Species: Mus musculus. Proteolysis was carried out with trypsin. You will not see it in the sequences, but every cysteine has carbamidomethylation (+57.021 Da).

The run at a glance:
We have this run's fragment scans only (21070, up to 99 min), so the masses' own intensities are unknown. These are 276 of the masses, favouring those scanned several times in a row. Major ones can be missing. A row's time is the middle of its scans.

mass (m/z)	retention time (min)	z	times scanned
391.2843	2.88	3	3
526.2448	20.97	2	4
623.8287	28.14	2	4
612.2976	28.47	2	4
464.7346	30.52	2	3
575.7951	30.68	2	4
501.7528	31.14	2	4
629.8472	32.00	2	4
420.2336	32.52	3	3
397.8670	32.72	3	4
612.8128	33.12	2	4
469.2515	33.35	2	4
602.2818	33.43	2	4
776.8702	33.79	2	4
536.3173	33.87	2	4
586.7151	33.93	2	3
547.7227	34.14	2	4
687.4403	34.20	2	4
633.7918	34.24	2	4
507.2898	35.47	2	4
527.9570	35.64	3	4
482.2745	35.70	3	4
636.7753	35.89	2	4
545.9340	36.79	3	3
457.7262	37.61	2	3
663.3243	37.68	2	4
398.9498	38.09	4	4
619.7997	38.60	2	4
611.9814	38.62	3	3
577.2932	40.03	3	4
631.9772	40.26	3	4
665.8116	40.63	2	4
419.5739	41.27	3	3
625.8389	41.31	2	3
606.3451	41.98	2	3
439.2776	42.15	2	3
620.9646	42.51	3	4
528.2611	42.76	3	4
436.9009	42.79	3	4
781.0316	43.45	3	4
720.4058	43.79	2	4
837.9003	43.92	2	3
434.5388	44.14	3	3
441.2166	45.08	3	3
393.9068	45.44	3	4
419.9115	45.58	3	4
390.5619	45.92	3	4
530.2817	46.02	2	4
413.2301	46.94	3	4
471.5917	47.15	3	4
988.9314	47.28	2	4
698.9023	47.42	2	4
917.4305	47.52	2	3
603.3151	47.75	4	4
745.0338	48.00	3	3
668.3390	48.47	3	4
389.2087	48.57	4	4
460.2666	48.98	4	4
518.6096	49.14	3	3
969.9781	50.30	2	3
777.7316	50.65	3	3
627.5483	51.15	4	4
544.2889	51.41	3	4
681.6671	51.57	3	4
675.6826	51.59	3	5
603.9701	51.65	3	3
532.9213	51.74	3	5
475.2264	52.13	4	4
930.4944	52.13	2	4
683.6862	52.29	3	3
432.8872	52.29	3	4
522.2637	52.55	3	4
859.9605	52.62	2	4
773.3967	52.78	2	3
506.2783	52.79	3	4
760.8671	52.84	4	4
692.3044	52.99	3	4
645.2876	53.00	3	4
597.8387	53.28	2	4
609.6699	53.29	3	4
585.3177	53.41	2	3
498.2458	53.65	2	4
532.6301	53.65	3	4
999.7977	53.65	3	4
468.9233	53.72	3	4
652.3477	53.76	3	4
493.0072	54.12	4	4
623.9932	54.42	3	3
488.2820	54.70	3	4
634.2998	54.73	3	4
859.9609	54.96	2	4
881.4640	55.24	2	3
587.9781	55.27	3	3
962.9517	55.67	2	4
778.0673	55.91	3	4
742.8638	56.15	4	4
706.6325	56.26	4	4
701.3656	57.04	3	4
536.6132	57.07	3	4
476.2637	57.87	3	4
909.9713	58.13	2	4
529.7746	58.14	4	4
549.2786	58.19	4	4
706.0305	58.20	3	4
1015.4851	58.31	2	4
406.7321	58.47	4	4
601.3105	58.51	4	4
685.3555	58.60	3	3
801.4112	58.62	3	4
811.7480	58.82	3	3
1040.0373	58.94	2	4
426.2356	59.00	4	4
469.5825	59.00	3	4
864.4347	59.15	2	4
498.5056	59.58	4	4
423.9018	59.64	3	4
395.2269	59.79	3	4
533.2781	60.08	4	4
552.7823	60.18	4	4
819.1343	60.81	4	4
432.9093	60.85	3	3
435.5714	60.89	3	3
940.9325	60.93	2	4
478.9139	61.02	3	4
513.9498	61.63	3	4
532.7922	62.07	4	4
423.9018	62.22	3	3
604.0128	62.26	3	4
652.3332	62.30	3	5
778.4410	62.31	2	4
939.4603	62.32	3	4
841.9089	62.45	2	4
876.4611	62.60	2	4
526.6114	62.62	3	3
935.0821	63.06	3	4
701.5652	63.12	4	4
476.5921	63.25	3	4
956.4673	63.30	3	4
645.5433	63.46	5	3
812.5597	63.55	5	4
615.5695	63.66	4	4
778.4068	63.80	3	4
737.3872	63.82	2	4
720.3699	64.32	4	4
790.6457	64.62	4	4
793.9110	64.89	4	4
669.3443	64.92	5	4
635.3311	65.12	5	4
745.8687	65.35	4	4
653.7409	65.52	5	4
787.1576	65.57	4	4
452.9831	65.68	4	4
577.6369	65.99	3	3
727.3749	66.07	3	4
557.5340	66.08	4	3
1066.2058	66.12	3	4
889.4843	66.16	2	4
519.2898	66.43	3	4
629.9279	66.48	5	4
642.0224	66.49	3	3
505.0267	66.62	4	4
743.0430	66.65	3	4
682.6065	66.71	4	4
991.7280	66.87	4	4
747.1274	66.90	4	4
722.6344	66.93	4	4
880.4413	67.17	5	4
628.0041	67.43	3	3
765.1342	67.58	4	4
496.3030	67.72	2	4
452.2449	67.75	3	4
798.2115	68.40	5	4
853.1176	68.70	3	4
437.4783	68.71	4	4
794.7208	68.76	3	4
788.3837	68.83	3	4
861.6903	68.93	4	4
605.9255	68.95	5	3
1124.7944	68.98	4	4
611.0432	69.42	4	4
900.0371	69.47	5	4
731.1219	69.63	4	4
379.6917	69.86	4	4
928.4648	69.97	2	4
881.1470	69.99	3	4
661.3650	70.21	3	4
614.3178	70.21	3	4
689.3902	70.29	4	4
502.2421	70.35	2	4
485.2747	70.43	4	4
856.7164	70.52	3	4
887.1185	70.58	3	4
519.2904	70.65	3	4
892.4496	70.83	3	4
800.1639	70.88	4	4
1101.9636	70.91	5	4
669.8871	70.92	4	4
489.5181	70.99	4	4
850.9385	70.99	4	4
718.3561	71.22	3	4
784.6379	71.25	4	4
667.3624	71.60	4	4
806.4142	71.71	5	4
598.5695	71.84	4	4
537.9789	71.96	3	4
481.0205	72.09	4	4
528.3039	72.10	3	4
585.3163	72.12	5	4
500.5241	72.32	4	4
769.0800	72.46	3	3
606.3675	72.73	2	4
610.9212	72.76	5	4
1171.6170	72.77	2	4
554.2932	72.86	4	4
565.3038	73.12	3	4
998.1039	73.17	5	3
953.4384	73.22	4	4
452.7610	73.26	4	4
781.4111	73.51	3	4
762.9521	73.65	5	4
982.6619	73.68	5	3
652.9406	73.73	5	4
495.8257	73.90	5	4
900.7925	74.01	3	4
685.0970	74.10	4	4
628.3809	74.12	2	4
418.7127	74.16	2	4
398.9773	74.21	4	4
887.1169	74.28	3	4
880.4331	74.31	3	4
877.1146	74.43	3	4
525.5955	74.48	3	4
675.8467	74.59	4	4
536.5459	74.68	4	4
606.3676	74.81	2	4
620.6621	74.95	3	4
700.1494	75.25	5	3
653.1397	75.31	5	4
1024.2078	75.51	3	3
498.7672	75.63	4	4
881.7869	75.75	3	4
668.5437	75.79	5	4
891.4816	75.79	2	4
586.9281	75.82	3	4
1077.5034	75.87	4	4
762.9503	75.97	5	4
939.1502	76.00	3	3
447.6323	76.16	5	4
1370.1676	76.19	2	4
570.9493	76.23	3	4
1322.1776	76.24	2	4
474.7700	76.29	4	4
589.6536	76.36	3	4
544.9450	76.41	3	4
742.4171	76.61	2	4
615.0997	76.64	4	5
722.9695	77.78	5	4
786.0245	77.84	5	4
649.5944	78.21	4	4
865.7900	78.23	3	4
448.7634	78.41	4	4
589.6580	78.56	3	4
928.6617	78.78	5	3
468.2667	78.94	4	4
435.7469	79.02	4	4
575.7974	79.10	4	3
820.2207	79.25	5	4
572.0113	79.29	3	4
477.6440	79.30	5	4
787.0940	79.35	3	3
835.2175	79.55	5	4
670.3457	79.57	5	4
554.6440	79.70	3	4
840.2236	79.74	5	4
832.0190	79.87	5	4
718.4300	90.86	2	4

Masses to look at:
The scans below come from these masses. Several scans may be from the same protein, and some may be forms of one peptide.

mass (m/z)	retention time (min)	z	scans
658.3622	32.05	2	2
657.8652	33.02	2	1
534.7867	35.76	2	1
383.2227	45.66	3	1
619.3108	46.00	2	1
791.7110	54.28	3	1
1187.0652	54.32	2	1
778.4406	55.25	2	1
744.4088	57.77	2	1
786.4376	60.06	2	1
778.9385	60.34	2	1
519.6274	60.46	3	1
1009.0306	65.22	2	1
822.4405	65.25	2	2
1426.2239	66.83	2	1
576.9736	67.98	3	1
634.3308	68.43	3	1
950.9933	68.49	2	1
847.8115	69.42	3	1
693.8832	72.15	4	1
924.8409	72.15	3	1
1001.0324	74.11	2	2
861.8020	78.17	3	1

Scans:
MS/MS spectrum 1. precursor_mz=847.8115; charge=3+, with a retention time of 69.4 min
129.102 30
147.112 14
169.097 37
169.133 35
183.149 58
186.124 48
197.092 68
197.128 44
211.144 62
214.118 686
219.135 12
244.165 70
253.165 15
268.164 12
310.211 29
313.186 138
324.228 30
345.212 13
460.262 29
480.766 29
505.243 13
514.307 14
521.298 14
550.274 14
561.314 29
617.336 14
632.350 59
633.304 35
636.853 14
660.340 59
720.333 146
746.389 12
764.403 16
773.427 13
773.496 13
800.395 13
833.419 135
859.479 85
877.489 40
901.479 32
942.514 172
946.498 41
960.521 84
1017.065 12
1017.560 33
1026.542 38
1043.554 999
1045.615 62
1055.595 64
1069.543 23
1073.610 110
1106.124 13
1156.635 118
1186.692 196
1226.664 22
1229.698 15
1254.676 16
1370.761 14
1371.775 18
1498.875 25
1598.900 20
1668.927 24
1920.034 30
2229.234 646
Best candidate: VNVPVIGGHAGK[Acetyl]TIIPLISQCTPK, 0.99
Peak identities: 147.112 -> y1; 244.165 -> y2; 345.212 -> y3; 505.243 -> y4; 633.304 -> y5; 720.333 -> y6; 833.419 -> y7; 946.498 -> y8; 1043.554 -> y9; 1156.635 -> y10; 1370.761 -> y12; 1668.927 -> y15; 1920.034 -> y18; 960.521 -> y18++; 1017.065 -> y19++; 2229.234 -> y21; 214.118 -> b2; 313.186 -> b3; 636.853 -> b13++; 1498.875 -> b15; 129.102 -> y1-H2O; 1106.124 -> y21-H2O++; 197.092 -> b2-NH3; 186.124 -> a2; 169.133 -> internal-VP-CO; 183.149 -> internal-IP-CO; 197.128 -> internal-VP; 211.144 -> internal-IP; 310.211 -> internal-PVI; 324.228 -> internal-IIP; 561.314 -> internal-PVIGGH; 1371.775 -> y12 isotope

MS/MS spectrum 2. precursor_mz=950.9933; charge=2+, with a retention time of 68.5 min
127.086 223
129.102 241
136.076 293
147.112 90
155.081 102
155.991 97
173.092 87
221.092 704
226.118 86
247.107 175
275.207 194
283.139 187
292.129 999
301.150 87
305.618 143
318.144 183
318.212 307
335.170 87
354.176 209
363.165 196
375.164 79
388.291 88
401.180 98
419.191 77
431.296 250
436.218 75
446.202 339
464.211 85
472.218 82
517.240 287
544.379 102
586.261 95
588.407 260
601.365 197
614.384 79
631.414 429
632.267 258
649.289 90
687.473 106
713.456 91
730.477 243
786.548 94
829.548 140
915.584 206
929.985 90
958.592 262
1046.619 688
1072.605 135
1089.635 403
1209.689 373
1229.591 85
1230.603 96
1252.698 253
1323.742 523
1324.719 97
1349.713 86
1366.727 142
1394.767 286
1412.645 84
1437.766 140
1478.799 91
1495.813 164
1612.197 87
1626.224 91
Best candidate: YGAATANYMEVVSLLK[Carbamyl]K, 0.90
Peak identities: 147.112 -> y1; 318.212 -> y2; 431.296 -> y3; 544.379 -> y4; 631.414 -> y5; 730.477 -> y6; 829.548 -> y7; 958.592 -> y8; 1089.635 -> y9; 1252.698 -> y10; 1366.727 -> y11; 1437.766 -> y12; 221.092 -> b2; 292.129 -> b3; 363.165 -> b4; 464.211 -> b5; 649.289 -> b7; 129.102 -> y1-H2O; 614.384 -> y5-NH3; 713.456 -> y6-NH3; 1072.605 -> y9-NH3; 1349.713 -> y11-NH3; 446.202 -> b5-H2O; 517.240 -> b6-H2O; 632.267 -> b7-NH3; 335.170 -> a4; 436.218 -> a5; 155.081 -> internal-AT-H2O; 173.092 -> internal-AT; 301.150 -> internal-GAAT; 136.076 -> immonium Y

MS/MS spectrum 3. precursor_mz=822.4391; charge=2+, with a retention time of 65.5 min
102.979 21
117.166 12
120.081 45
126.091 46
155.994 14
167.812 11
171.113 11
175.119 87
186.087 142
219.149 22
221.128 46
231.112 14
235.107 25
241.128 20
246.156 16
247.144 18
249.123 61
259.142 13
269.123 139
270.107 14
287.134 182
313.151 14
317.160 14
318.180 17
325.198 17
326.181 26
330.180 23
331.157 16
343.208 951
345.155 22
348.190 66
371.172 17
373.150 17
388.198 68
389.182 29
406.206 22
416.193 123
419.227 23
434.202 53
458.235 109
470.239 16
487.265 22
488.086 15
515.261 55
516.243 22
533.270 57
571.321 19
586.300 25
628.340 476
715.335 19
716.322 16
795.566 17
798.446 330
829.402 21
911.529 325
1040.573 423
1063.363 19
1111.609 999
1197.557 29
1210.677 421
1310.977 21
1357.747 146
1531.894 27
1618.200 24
Best candidate: ANTFVAELK[Acetyl]GLDPAR, 0.99
Peak identities: 175.119 -> y1; 246.156 -> y2; 343.208 -> y3; 458.235 -> y4; 571.321 -> y5; 628.340 -> y6; 798.446 -> y7; 911.529 -> y8; 1040.573 -> y9; 1111.609 -> y10; 1210.677 -> y11; 1357.747 -> y12; 186.087 -> b2; 287.134 -> b3; 434.202 -> b4; 533.270 -> b5; 325.198 -> y3-H2O; 326.181 -> y3-NH3; 269.123 -> b3-H2O; 270.107 -> b3-NH3; 416.193 -> b4-H2O; 515.261 -> b5-H2O; 516.243 -> b5-NH3; 586.300 -> b6-H2O; 715.335 -> b7-H2O; 716.322 -> b7-NH3; 829.402 -> b8-NH3; 259.142 -> a3; 406.206 -> a4; 171.113 -> internal-VA; 219.149 -> internal-FV-CO; 221.128 -> internal-TF-CO; 231.112 -> internal-TF-H2O; 247.144 -> internal-FV; 249.123 -> internal-TF; 318.180 -> internal-FVA; 330.180 -> internal-TFV-H2O; 348.190 -> internal-TFV; 419.227 -> internal-TFVA; 120.081 -> immonium F; 126.091 -> immonium K(ac)-NH3

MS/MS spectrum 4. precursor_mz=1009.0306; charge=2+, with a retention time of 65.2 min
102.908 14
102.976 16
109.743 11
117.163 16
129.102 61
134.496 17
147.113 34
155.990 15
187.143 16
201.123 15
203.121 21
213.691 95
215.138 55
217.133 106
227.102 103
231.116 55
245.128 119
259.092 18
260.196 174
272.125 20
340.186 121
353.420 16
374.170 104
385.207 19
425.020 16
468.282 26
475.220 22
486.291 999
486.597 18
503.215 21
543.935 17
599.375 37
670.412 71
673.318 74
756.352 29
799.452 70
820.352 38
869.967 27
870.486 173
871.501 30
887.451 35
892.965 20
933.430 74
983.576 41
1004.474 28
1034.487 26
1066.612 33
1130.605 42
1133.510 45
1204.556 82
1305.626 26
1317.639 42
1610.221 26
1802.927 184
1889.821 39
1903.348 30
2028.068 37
Best candidate: ITPFEEK[Acetyl]M[Oxidation]IAEAIPELK, 0.99
Peak identities: 147.113 -> y1; 260.196 -> y2; 486.291 -> y4; 599.375 -> y5; 670.412 -> y6; 799.452 -> y7; 870.486 -> y8; 983.576 -> y9; 1130.605 -> y10; 1802.927 -> y15; 215.138 -> b2; 887.451 -> b7; 1034.487 -> b8; 129.102 -> y1-H2O; 468.282 -> y4-H2O; 1066.612 -> y10-CH4SO; 892.965 -> y15-H2O++; 187.143 -> a2; 217.133 -> internal-PF-CO; 227.102 -> internal-PE; 245.128 -> internal-PF; 259.092 -> internal-EE; 272.125 -> internal-AEA; 340.186 -> internal-IPE; 374.170 -> internal-PFE; 385.207 -> internal-IAEA; 475.220 -> internal-TPFE; 503.215 -> internal-PFEE; 673.318 -> internal-PFEEK[Acetyl]; 820.352 -> internal-PFEEK[Acetyl]M[Oxidation]

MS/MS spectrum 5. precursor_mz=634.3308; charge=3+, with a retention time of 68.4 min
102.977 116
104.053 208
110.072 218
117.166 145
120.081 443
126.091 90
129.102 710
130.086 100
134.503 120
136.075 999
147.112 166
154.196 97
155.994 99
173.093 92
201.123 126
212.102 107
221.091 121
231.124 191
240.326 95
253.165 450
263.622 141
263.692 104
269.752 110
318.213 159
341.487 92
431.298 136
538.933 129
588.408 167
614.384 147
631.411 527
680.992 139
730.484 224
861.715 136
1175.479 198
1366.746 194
Best candidate: YGAATANYMEVVSLLK[Carbamyl]K, 0.40
Peak identities: 147.112 -> y1; 318.213 -> y2; 431.298 -> y3; 631.411 -> y5; 730.484 -> y6; 1366.746 -> y11; 221.091 -> b2; 129.102 -> y1-H2O; 130.086 -> y1-NH3; 614.384 -> y5-NH3; 173.093 -> internal-AT; 201.123 -> internal-SL; 104.053 -> immonium M; 136.075 -> immonium Y

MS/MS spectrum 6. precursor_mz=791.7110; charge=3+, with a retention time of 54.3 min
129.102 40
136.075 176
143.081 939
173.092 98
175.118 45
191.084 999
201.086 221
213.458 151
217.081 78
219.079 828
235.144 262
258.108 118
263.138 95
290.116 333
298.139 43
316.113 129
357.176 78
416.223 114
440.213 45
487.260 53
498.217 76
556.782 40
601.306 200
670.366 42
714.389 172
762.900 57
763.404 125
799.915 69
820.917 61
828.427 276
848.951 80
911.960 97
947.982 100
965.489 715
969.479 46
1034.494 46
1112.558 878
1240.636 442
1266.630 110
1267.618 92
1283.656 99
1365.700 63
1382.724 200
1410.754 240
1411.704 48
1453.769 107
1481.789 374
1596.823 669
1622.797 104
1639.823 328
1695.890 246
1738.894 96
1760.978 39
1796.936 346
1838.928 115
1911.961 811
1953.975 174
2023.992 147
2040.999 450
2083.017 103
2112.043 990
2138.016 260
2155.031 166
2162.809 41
Best candidate: unknown

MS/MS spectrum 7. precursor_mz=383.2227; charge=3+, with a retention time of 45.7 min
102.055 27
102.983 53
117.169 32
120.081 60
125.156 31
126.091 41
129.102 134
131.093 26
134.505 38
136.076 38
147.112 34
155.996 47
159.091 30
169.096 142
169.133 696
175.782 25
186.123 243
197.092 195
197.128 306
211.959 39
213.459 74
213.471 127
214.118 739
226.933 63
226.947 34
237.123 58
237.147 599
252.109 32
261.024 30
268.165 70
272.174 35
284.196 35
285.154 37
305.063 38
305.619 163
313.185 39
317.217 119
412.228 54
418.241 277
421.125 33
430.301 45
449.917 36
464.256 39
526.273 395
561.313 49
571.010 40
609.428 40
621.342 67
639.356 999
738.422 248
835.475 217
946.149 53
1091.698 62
Relative to scan 1, the neutral mass is about 1393.77 Da lighter. Shared peaks include that scan's b2, b3 and y1. Moved by the same mass: scan 1's y18 to 526.273 (y6 here), y21 to 835.475 (y9 here).
Best candidate: VNVPVIGGHAGK, 0.99
Peak identities: 147.112 -> y1; 412.228 -> y4; 526.273 -> y6; 639.356 -> y7; 738.422 -> y8; 835.475 -> y9; 418.241 -> y9++; 214.118 -> b2; 313.185 -> b3; 129.102 -> y1-H2O; 197.092 -> b2-NH3; 464.256 -> b10-NH3++; 186.123 -> a2; 169.133 -> internal-VP-CO; 197.128 -> internal-VP; 252.109 -> internal-GGH; 561.313 -> internal-PVIGGH

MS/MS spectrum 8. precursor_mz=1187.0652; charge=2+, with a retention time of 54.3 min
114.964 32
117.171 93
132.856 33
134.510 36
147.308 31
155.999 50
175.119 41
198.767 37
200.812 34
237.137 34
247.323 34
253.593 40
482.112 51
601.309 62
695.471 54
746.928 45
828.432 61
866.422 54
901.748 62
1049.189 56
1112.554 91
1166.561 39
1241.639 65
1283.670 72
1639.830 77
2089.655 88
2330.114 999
Best candidate: SMAEDTVDAAVK[Acetyl]FHNLNAGPSR with an M+1 precursor, 0.60
Peak identities: 175.119 -> y1; 601.309 -> y6; 828.432 -> y8; 1112.554 -> y10

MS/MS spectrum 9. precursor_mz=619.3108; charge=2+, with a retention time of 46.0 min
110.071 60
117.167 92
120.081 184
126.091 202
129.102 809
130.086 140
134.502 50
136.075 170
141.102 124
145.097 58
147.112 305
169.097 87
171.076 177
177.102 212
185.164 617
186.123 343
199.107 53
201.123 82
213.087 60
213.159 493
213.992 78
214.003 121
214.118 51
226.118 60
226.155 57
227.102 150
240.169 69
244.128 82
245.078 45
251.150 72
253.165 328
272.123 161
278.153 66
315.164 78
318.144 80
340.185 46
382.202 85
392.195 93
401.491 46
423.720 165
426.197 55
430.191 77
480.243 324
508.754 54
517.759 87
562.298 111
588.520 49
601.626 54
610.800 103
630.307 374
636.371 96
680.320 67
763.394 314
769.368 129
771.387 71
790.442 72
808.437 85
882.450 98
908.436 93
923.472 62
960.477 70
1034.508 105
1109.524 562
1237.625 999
Best candidate: KGEDFVK[Acetyl]NMK, 0.90
Peak identities: 147.112 -> y1; 278.153 -> y2; 392.195 -> y3; 562.298 -> y4; 808.437 -> y6; 923.472 -> y7; 1109.524 -> y9; 186.123 -> b2; 315.164 -> b3; 430.191 -> b4; 423.720 -> b7++; 960.477 -> b8; 129.102 -> y1-H2O; 130.086 -> y1-NH3; 169.097 -> b2-NH3; 610.800 -> precursor-NH3++; 1237.625 -> precursor; 120.081 -> immonium F; 126.091 -> immonium K(ac)-NH3

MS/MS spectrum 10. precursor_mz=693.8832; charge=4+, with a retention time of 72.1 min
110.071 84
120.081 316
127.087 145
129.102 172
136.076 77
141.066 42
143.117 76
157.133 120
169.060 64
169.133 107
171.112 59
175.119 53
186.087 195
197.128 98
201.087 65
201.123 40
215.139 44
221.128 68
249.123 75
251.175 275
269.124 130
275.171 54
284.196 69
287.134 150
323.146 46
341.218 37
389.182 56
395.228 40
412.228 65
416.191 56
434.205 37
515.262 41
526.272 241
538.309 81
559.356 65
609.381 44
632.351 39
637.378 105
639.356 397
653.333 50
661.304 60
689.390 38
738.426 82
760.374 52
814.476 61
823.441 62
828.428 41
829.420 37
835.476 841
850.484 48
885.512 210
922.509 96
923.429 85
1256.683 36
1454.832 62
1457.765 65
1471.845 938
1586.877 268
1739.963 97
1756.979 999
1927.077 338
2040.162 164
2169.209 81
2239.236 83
Relative to scan 3, this peptide measures about 1128.64 Da heavier. Shared peaks include that scan's b2, b3 and b4. Shifted by that mass: that scan's y3 to 1471.845 (y15 here), y4 to 1586.877 (y16 here), y6 to 1756.979 (y18 here), y7 to 1927.077 (y19 here), y8 to 2040.162 (y20 here).
Best candidate: ANTFVAELK[Acetyl]GLDPARVNVPVIGGHAGK, 0.99
Peak identities: 275.171 -> y3; 412.228 -> y4; 526.272 -> y6; 639.356 -> y7; 738.426 -> y8; 835.476 -> y9; 1471.845 -> y15; 1586.877 -> y16; 850.484 -> y17++; 1756.979 -> y18; 1927.077 -> y19; 2040.162 -> y20; 2169.209 -> y21; 186.087 -> b2; 287.134 -> b3; 434.205 -> b4; 129.102 -> y1-H2O; 1454.832 -> y15-NH3; 1739.963 -> y18-NH3; 169.060 -> b2-NH3; 269.124 -> b3-H2O; 416.191 -> b4-H2O; 515.262 -> b5-H2O; 828.428 -> b8-H2O; 169.133 -> internal-VP-CO; 171.112 -> internal-VA; 197.128 -> internal-VP; 201.087 -> internal-AE; 221.128 -> internal-TF-CO; 249.123 -> internal-TF; 284.196 -> internal-LK[Acetyl]; 323.146 -> internal-GGHA; 341.218 -> internal-LK[Acetyl]G; 538.309 -> internal-PARVN; 637.378 -> internal-PARVNV; 110.071 -> immonium H; 120.081 -> immonium F; 143.117 -> immonium K(ac)

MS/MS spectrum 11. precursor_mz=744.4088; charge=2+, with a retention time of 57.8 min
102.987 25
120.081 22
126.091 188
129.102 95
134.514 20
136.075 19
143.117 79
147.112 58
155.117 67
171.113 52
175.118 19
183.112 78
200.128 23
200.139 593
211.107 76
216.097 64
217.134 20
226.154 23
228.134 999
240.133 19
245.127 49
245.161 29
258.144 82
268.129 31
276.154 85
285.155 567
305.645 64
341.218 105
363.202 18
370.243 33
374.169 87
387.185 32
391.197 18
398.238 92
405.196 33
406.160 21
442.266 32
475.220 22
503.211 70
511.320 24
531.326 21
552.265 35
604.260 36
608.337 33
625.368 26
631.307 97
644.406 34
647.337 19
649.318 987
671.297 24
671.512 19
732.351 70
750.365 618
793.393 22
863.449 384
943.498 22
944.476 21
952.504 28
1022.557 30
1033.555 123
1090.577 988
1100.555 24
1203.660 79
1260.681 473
Best candidate: NLGIGK[Acetyl]ITPFEEK, 0.99
Peak identities: 147.112 -> y1; 276.154 -> y2; 405.196 -> y3; 552.265 -> y4; 649.318 -> y5; 750.365 -> y6; 863.449 -> y7; 1033.555 -> y8; 1090.577 -> y9; 1203.660 -> y10; 1260.681 -> y11; 228.134 -> b2; 285.155 -> b3; 398.238 -> b4; 625.368 -> b6; 129.102 -> y1-H2O; 258.144 -> y2-H2O; 387.185 -> y3-H2O; 631.307 -> y5-H2O; 732.351 -> y6-H2O; 211.107 -> b2-NH3; 268.129 -> b3-NH3; 608.337 -> b6-NH3; 200.139 -> a2; 370.243 -> a4; 171.113 -> internal-LG; 217.134 -> internal-PF-CO; 245.127 -> internal-PF; 341.218 -> internal-IGK[Acetyl]; 374.169 -> internal-PFE; 406.160 -> internal-FEE; 442.266 -> internal-GK[Acetyl]IT; 475.220 -> internal-TPFE; 503.211 -> internal-PFEE; 120.081 -> immonium F; 126.091 -> immonium K(ac)-NH3; 143.117 -> immonium K(ac)

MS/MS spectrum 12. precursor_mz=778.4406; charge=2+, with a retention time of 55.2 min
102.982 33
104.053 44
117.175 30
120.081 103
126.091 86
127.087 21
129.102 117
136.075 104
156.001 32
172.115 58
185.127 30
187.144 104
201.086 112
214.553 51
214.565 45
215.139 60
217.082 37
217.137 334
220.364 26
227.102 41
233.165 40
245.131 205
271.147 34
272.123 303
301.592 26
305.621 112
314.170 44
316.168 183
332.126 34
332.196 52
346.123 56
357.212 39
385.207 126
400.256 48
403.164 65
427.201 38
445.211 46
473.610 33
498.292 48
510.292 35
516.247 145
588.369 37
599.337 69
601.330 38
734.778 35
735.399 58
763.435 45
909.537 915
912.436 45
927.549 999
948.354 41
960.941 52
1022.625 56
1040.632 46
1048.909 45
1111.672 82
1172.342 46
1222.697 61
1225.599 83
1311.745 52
Best candidate: MIAEAIPELK[Acetyl]ASIK, 0.85
Peak identities: 588.369 -> y5; 927.549 -> y8; 1040.632 -> y9; 1111.672 -> y10; 1311.745 -> y12; 245.131 -> b2; 316.168 -> b3; 445.211 -> b4; 516.247 -> b5; 129.102 -> y1-H2O; 400.256 -> y4-H2O; 909.537 -> y8-H2O; 1022.625 -> y9-H2O; 1222.697 -> y11-H2O; 427.201 -> b4-H2O; 217.137 -> a2; 185.127 -> internal-IA; 201.086 -> internal-AE; 227.102 -> internal-PE; 272.123 -> internal-AEA; 314.170 -> internal-IAE; 385.207 -> internal-IAEA; 510.292 -> internal-PELK[Acetyl]; 104.053 -> immonium M; 126.091 -> immonium K(ac)-NH3

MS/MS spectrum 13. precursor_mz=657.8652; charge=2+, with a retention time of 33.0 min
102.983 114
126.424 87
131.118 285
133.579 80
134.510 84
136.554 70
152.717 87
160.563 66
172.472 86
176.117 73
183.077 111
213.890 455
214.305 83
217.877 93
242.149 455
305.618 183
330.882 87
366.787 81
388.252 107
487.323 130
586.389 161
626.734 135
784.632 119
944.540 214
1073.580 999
Best candidate: IQEAGTEVVK[Acetyl]AK, 0.80; else IQEAGTEVVKAK[Acetyl], 0.10
Localization is not certain.
Peak identities (first sequence): 388.252 -> y3; 487.323 -> y4; 586.389 -> y5; 944.540 -> y9; 1073.580 -> y10; 242.149 -> b2

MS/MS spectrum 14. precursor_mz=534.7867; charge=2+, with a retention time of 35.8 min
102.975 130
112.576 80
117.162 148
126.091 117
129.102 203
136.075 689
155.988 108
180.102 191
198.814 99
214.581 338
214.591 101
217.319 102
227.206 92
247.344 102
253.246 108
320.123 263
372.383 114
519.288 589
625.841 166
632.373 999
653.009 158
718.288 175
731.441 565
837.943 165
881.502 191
Best candidate: SSYVLSK[Acetyl]SR, 0.90
Peak identities: 519.288 -> y4; 632.373 -> y5; 731.441 -> y6; 320.123 -> b3-H2O; 126.091 -> immonium K(ac)-NH3; 136.075 -> immonium Y

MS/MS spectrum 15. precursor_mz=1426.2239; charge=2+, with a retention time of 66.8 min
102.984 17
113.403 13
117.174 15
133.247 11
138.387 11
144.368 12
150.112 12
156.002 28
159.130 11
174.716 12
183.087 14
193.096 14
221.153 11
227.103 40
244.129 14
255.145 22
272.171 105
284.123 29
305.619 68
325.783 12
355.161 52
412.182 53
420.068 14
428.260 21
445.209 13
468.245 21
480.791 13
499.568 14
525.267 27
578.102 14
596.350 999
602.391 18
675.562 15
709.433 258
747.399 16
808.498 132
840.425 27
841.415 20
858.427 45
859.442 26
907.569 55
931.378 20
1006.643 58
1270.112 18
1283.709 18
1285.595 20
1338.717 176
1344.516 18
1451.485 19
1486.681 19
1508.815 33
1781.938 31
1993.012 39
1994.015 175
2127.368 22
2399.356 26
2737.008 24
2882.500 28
Best candidate: GYLGPEQLPDCLK[Acetyl]GCDVVVIPAGVPR, 0.90
Peak identities: 272.171 -> y2; 428.260 -> y4; 596.350 -> y6; 709.433 -> y7; 808.498 -> y8; 907.569 -> y9; 1006.643 -> y10; 1338.717 -> y13; 1508.815 -> y14; 1781.938 -> y16; 1994.015 -> y18; 858.427 -> b8; 255.145 -> y2-NH3; 840.425 -> b8-H2O; 193.096 -> a2; 227.103 -> internal-PE; 284.123 -> internal-GPE; 355.161 -> internal-PEQ; 412.182 -> internal-GPEQ; 468.245 -> internal-PEQL

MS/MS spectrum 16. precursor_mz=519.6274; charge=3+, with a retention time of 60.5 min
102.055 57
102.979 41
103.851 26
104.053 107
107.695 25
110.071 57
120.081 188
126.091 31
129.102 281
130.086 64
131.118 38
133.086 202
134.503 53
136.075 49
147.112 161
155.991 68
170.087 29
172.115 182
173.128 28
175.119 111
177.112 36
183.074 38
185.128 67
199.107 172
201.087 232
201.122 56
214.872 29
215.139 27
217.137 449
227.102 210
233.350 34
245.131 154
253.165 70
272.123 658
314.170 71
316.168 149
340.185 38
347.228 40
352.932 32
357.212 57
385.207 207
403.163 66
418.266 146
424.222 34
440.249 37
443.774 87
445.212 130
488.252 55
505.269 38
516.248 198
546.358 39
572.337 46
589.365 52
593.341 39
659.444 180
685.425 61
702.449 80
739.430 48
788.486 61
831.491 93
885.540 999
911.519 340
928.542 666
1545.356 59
Compared with scan 12, the neutral mass is about 0.99 Da heavier. Shared peaks include scan 12's b2, b3, b4 and b5. Shifted by that mass: scan 12's y5 to 589.365, y8 to 928.542.
Best candidate: MIAEAIPELK[Carbamyl]ASIK, 0.90
Peak identities: 147.112 -> y1; 347.228 -> y3; 418.266 -> y4; 589.365 -> y5; 702.449 -> y6; 831.491 -> y7; 928.542 -> y8; 245.131 -> b2; 316.168 -> b3; 445.212 -> b4; 516.248 -> b5; 129.102 -> y1-H2O; 130.086 -> y1-NH3; 201.122 -> y4-NH3++; 572.337 -> y5-NH3; 685.425 -> y6-NH3; 911.519 -> y8-NH3; 217.137 -> a2; 488.252 -> a5; 272.123 -> internal-AEA; 314.170 -> internal-IAE; 340.185 -> internal-IPE; 385.207 -> internal-IAEA; 102.055 -> immonium E; 104.053 -> immonium M

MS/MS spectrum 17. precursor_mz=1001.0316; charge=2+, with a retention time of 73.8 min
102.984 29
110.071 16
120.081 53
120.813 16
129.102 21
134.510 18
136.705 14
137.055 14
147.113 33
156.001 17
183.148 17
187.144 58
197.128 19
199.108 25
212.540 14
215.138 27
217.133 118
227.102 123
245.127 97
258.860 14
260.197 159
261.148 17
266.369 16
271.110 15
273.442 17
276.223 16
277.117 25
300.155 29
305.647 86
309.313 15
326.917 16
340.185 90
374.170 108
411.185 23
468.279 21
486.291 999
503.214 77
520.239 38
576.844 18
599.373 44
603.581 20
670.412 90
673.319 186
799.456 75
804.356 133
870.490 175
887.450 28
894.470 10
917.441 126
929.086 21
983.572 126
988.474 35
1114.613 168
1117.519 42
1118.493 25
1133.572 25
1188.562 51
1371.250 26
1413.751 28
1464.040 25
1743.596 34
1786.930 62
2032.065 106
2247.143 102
Compared with scan 4, this peptide measures about 16.00 Da lighter. Recurring here: scan 4's y1, y2, y4, y5, y6, y7, y8 and y9. Shifted by that mass: that scan's y10 to 1114.613, y15 to 1786.930.
Best candidate: ITPFEEK[Acetyl]MIAEAIPELK, 0.99
Peak identities: 147.113 -> y1; 260.197 -> y2; 486.291 -> y4; 599.373 -> y5; 670.412 -> y6; 799.456 -> y7; 870.490 -> y8; 983.572 -> y9; 1114.613 -> y10; 1413.751 -> y12; 1786.930 -> y15; 215.138 -> b2; 887.450 -> b7; 129.102 -> y1-H2O; 468.279 -> y4-H2O; 197.128 -> b2-H2O; 187.144 -> a2; 199.108 -> internal-TP; 217.133 -> internal-PF-CO; 227.102 -> internal-PE; 245.127 -> internal-PF; 277.117 -> internal-FE; 300.155 -> internal-EK[Acetyl]; 340.185 -> internal-IPE; 374.170 -> internal-PFE; 503.214 -> internal-PFEE; 673.319 -> internal-PFEEK[Acetyl]; 804.356 -> internal-PFEEK[Acetyl]M; 120.081 -> immonium F

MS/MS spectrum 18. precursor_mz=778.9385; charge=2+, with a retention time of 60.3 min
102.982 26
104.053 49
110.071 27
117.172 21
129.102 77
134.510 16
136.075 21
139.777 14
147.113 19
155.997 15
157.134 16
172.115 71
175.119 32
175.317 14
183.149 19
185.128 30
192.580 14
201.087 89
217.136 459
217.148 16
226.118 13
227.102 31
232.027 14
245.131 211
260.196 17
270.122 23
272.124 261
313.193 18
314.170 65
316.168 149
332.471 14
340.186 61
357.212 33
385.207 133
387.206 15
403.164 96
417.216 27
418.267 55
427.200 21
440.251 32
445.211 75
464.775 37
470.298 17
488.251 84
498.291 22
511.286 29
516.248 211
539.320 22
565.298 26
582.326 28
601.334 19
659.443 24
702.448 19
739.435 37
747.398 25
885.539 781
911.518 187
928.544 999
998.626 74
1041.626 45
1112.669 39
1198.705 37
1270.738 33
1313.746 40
Same neutral mass as scan 16, at another charge and at about the same time. Shared peaks include scan 16's b2, b3, b4, b5, y1, y4, y6 and y8.
Best candidate: MIAEAIPELK[Carbamyl]ASIK, 0.90
Peak identities: 147.113 -> y1; 260.196 -> y2; 418.267 -> y4; 702.448 -> y6; 928.544 -> y8; 464.775 -> y8++; 1041.626 -> y9; 1112.669 -> y10; 245.131 -> b2; 316.168 -> b3; 445.211 -> b4; 516.248 -> b5; 129.102 -> y1-H2O; 911.518 -> y8-NH3; 427.200 -> b4-H2O; 217.136 -> a2; 417.216 -> a4; 488.251 -> a5; 157.134 -> internal-IA-CO; 185.128 -> internal-IA; 201.087 -> internal-AE; 227.102 -> internal-PE; 272.124 -> internal-AEA; 314.170 -> internal-IAE; 340.186 -> internal-IPE; 385.207 -> internal-IAEA; 511.286 -> internal-PELK[Carbamyl]; 582.326 -> internal-PELK[Carbamyl]A; 104.053 -> immonium M

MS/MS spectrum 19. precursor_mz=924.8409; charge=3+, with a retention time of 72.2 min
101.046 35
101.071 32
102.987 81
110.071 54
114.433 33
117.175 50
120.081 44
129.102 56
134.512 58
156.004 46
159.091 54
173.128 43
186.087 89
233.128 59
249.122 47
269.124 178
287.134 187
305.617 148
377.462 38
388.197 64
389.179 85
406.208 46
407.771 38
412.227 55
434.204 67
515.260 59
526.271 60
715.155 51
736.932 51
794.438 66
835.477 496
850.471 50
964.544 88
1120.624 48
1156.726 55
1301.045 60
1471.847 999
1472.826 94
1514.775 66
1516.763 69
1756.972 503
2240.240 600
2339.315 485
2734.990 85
The same neutral mass as scan 10, at another charge and at about the same time. Shared peaks include scan 10's b3, b4, y4, y6, y9, y15, y17++ and y18.
Best candidate: ANTFVAELK[Acetyl]GLDPARVNVPVIGGHAGK, 0.90
Peak identities: 412.227 -> y4; 526.271 -> y6; 835.477 -> y9; 1471.847 -> y15; 850.471 -> y17++; 1756.972 -> y18; 2240.240 -> y22; 1120.624 -> y22++; 2339.315 -> y23; 186.087 -> b2; 287.134 -> b3; 434.204 -> b4; 129.102 -> y1-H2O; 269.124 -> b3-H2O; 515.260 -> b5-H2O; 406.208 -> a4; 249.122 -> internal-TF; 110.071 -> immonium H; 120.081 -> immonium F

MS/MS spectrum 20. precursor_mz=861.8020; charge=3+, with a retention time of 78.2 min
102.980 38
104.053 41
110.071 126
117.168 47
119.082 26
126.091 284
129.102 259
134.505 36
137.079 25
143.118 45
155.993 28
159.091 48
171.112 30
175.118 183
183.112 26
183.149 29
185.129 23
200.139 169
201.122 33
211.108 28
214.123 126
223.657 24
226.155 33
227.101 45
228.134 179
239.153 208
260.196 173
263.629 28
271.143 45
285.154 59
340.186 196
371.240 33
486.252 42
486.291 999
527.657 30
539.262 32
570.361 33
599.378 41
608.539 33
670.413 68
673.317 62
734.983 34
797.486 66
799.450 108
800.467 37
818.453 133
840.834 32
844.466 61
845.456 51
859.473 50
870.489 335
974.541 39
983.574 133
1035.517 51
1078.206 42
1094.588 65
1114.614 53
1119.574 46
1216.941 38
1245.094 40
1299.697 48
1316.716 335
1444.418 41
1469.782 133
Relative to scan 17, this peptide measures about 582.34 Da heavier. Recurring here: that scan's y2, y4, y5, y6, y7, y8, y9 and y10. Moved by the same mass: scan 17's b2 to 797.486 (b8 here), b7 to 1469.782 (b13 here).
Best candidate: NLGIGKITPFEEK[Acetyl]MIAEAIPELK, 0.99
Peak identities: 260.196 -> y2; 486.291 -> y4; 599.378 -> y5; 670.413 -> y6; 799.450 -> y7; 870.489 -> y8; 983.574 -> y9; 1114.614 -> y10; 228.134 -> b2; 285.154 -> b3; 797.486 -> b8; 1299.697 -> b12; 1469.782 -> b13; 129.102 -> y1-H2O; 211.108 -> b2-NH3; 200.139 -> a2; 171.112 -> internal-LG; 185.129 -> internal-IA; 227.101 -> internal-PE; 340.186 -> internal-IPE; 673.317 -> internal-PFEEK[Acetyl]; 104.053 -> immonium M; 126.091 -> immonium K(ac)-NH3; 143.118 -> immonium K(ac)

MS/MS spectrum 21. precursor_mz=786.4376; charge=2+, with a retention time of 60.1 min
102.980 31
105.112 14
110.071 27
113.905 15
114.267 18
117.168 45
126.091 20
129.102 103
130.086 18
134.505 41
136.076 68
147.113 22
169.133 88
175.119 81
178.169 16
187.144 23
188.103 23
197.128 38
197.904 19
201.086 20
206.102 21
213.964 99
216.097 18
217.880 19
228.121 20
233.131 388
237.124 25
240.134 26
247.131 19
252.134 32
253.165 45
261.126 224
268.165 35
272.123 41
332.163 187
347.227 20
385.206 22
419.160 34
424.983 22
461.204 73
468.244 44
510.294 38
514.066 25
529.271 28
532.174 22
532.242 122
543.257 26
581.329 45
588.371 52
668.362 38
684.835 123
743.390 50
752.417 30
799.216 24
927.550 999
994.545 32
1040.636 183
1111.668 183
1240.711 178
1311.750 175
Compared with scan 12, the neutral mass is about 15.99 Da heavier. Recurring here: that scan's y5, y8, y9, y10 and y12. Shifted by that mass: scan 12's b2 to 261.126, b3 to 332.163, b4 to 461.204, b5 to 532.242.
Best candidate: M[Oxidation]IAEAIPELK[Acetyl]ASIK, 0.99
Peak identities: 147.113 -> y1; 347.227 -> y3; 588.371 -> y5; 927.550 -> y8; 1040.636 -> y9; 1111.668 -> y10; 1240.711 -> y11; 1311.750 -> y12; 261.126 -> b2; 332.163 -> b3; 461.204 -> b4; 532.242 -> b5; 129.102 -> y1-H2O; 130.086 -> y1-NH3; 197.128 -> b2-CH4SO; 268.165 -> b3-CH4SO; 468.244 -> b5-CH4SO; 581.329 -> b6-CH4SO; 233.131 -> a2; 201.086 -> internal-AE; 272.123 -> internal-AEA; 385.206 -> internal-IAEA; 510.294 -> internal-PELK[Acetyl]; 668.362 -> internal-PELK[Acetyl]AS; 126.091 -> immonium K(ac)-NH3

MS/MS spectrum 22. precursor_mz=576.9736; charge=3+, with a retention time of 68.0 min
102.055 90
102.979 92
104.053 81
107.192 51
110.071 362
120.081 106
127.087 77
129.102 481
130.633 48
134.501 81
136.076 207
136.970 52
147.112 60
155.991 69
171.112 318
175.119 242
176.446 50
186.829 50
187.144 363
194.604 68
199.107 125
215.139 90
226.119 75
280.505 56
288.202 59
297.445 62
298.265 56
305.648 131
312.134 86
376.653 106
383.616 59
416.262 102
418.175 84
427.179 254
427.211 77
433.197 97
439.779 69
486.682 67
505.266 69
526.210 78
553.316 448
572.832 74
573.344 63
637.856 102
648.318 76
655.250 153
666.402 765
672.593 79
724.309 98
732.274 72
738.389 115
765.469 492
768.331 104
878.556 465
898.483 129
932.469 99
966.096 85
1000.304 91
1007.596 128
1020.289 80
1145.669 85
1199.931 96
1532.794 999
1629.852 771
Best candidate: TPGVM[Oxidation]DSFLVLHQLR, 0.99
Peak identities: 175.119 -> y1; 288.202 -> y2; 416.262 -> y3; 553.316 -> y4; 666.402 -> y5; 765.469 -> y6; 878.556 -> y7; 439.779 -> y7++; 199.107 -> b2; 648.318 -> b12-H2O++; 171.112 -> a2; 104.053 -> immonium M; 110.071 -> immonium H; 120.081 -> immonium F

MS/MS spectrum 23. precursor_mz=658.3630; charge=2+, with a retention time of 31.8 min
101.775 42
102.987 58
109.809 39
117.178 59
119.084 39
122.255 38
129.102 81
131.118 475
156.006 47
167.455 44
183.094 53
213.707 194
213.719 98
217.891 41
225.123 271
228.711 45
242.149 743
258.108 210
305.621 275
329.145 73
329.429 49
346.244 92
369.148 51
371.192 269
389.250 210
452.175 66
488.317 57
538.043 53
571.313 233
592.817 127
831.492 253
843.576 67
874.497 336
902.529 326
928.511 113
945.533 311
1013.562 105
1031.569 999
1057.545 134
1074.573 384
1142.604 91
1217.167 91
Best candidate: IQEAGTEVVK[Carbamyl]AK, 0.35
Peak identities: 389.250 -> y3; 488.317 -> y4; 874.497 -> y8; 945.533 -> y9; 1074.573 -> y10; 242.149 -> b2; 371.192 -> b3; 129.102 -> y1-H2O; 928.511 -> y9-NH3; 1057.545 -> y10-NH3; 592.817 -> y11-H2O++; 225.123 -> b2-NH3; 258.108 -> internal-QE; 329.145 -> internal-QEA

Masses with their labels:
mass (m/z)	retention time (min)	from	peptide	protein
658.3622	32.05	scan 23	IQEAGTEVVK[Carbamyl]AK (only a guess)	Mdh2, if the peptide is right
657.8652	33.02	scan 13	IQEAGTEVVK[Acetyl]AK (site uncertain)	Mdh2
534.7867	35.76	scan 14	SSYVLSK[Acetyl]SR	Gpd2
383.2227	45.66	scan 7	VNVPVIGGHAGK	Mdh2
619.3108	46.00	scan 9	KGEDFVK[Acetyl]NMK	Mdh2
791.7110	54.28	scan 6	not assigned	-
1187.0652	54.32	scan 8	SMAEDTVDAAVK[Acetyl]FHNLNAGPSR with an M+1 precursor (uncertain)	Gpd2, if the peptide is right
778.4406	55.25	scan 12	MIAEAIPELK[Acetyl]ASIK	Mdh2
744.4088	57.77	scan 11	NLGIGK[Acetyl]ITPFEEK	Mdh2
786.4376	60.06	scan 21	M[Oxidation]IAEAIPELK[Acetyl]ASIK	Mdh2
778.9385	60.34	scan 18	MIAEAIPELK[Carbamyl]ASIK	Mdh2
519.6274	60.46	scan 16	MIAEAIPELK[Carbamyl]ASIK	Mdh2
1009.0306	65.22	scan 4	ITPFEEK[Acetyl]M[Oxidation]IAEAIPELK	Mdh2
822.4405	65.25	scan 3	ANTFVAELK[Acetyl]GLDPAR	Mdh2
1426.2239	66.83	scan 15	GYLGPEQLPDCLK[Acetyl]GCDVVVIPAGVPR	Mdh2
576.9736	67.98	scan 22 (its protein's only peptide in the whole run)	TPGVM[Oxidation]DSFLVLHQLR	Myh7b (rests on one peptide)
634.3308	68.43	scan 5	YGAATANYMEVVSLLK[Carbamyl]K (only a guess)	Gpd2, if the peptide is right
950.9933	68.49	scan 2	YGAATANYMEVVSLLK[Carbamyl]K	Gpd2
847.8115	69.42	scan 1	VNVPVIGGHAGK[Acetyl]TIIPLISQCTPK	Mdh2
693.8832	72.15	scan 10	ANTFVAELK[Acetyl]GLDPARVNVPVIGGHAGK	Mdh2
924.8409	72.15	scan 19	ANTFVAELK[Acetyl]GLDPARVNVPVIGGHAGK	Mdh2
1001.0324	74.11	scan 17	ITPFEEK[Acetyl]MIAEAIPELK	Mdh2
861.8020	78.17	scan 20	NLGIGKITPFEEK[Acetyl]MIAEAIPELK	Mdh2

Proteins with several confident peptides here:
- Scans 1, 3, 4, 7, 9, 10, 11, 12, 13, 15, 16, 17, 18, 19, 20 and 21: 11 peptides of Malate dehydrogenase, mitochondrial (Mdh2, P08249). These scans cover residues 79-104, 177-215, 230-241 and 302-338 of its 338 residues. Scan 23 may belong here too.
- Scans 2 and 14: 2 peptides of Glycerol-3-phosphate dehydrogenase, mitochondrial (Gpd2, Q64521). These scans cover residues 191-199 and 239-255 of its 727 residues. Scans 5 and 8 may belong here too.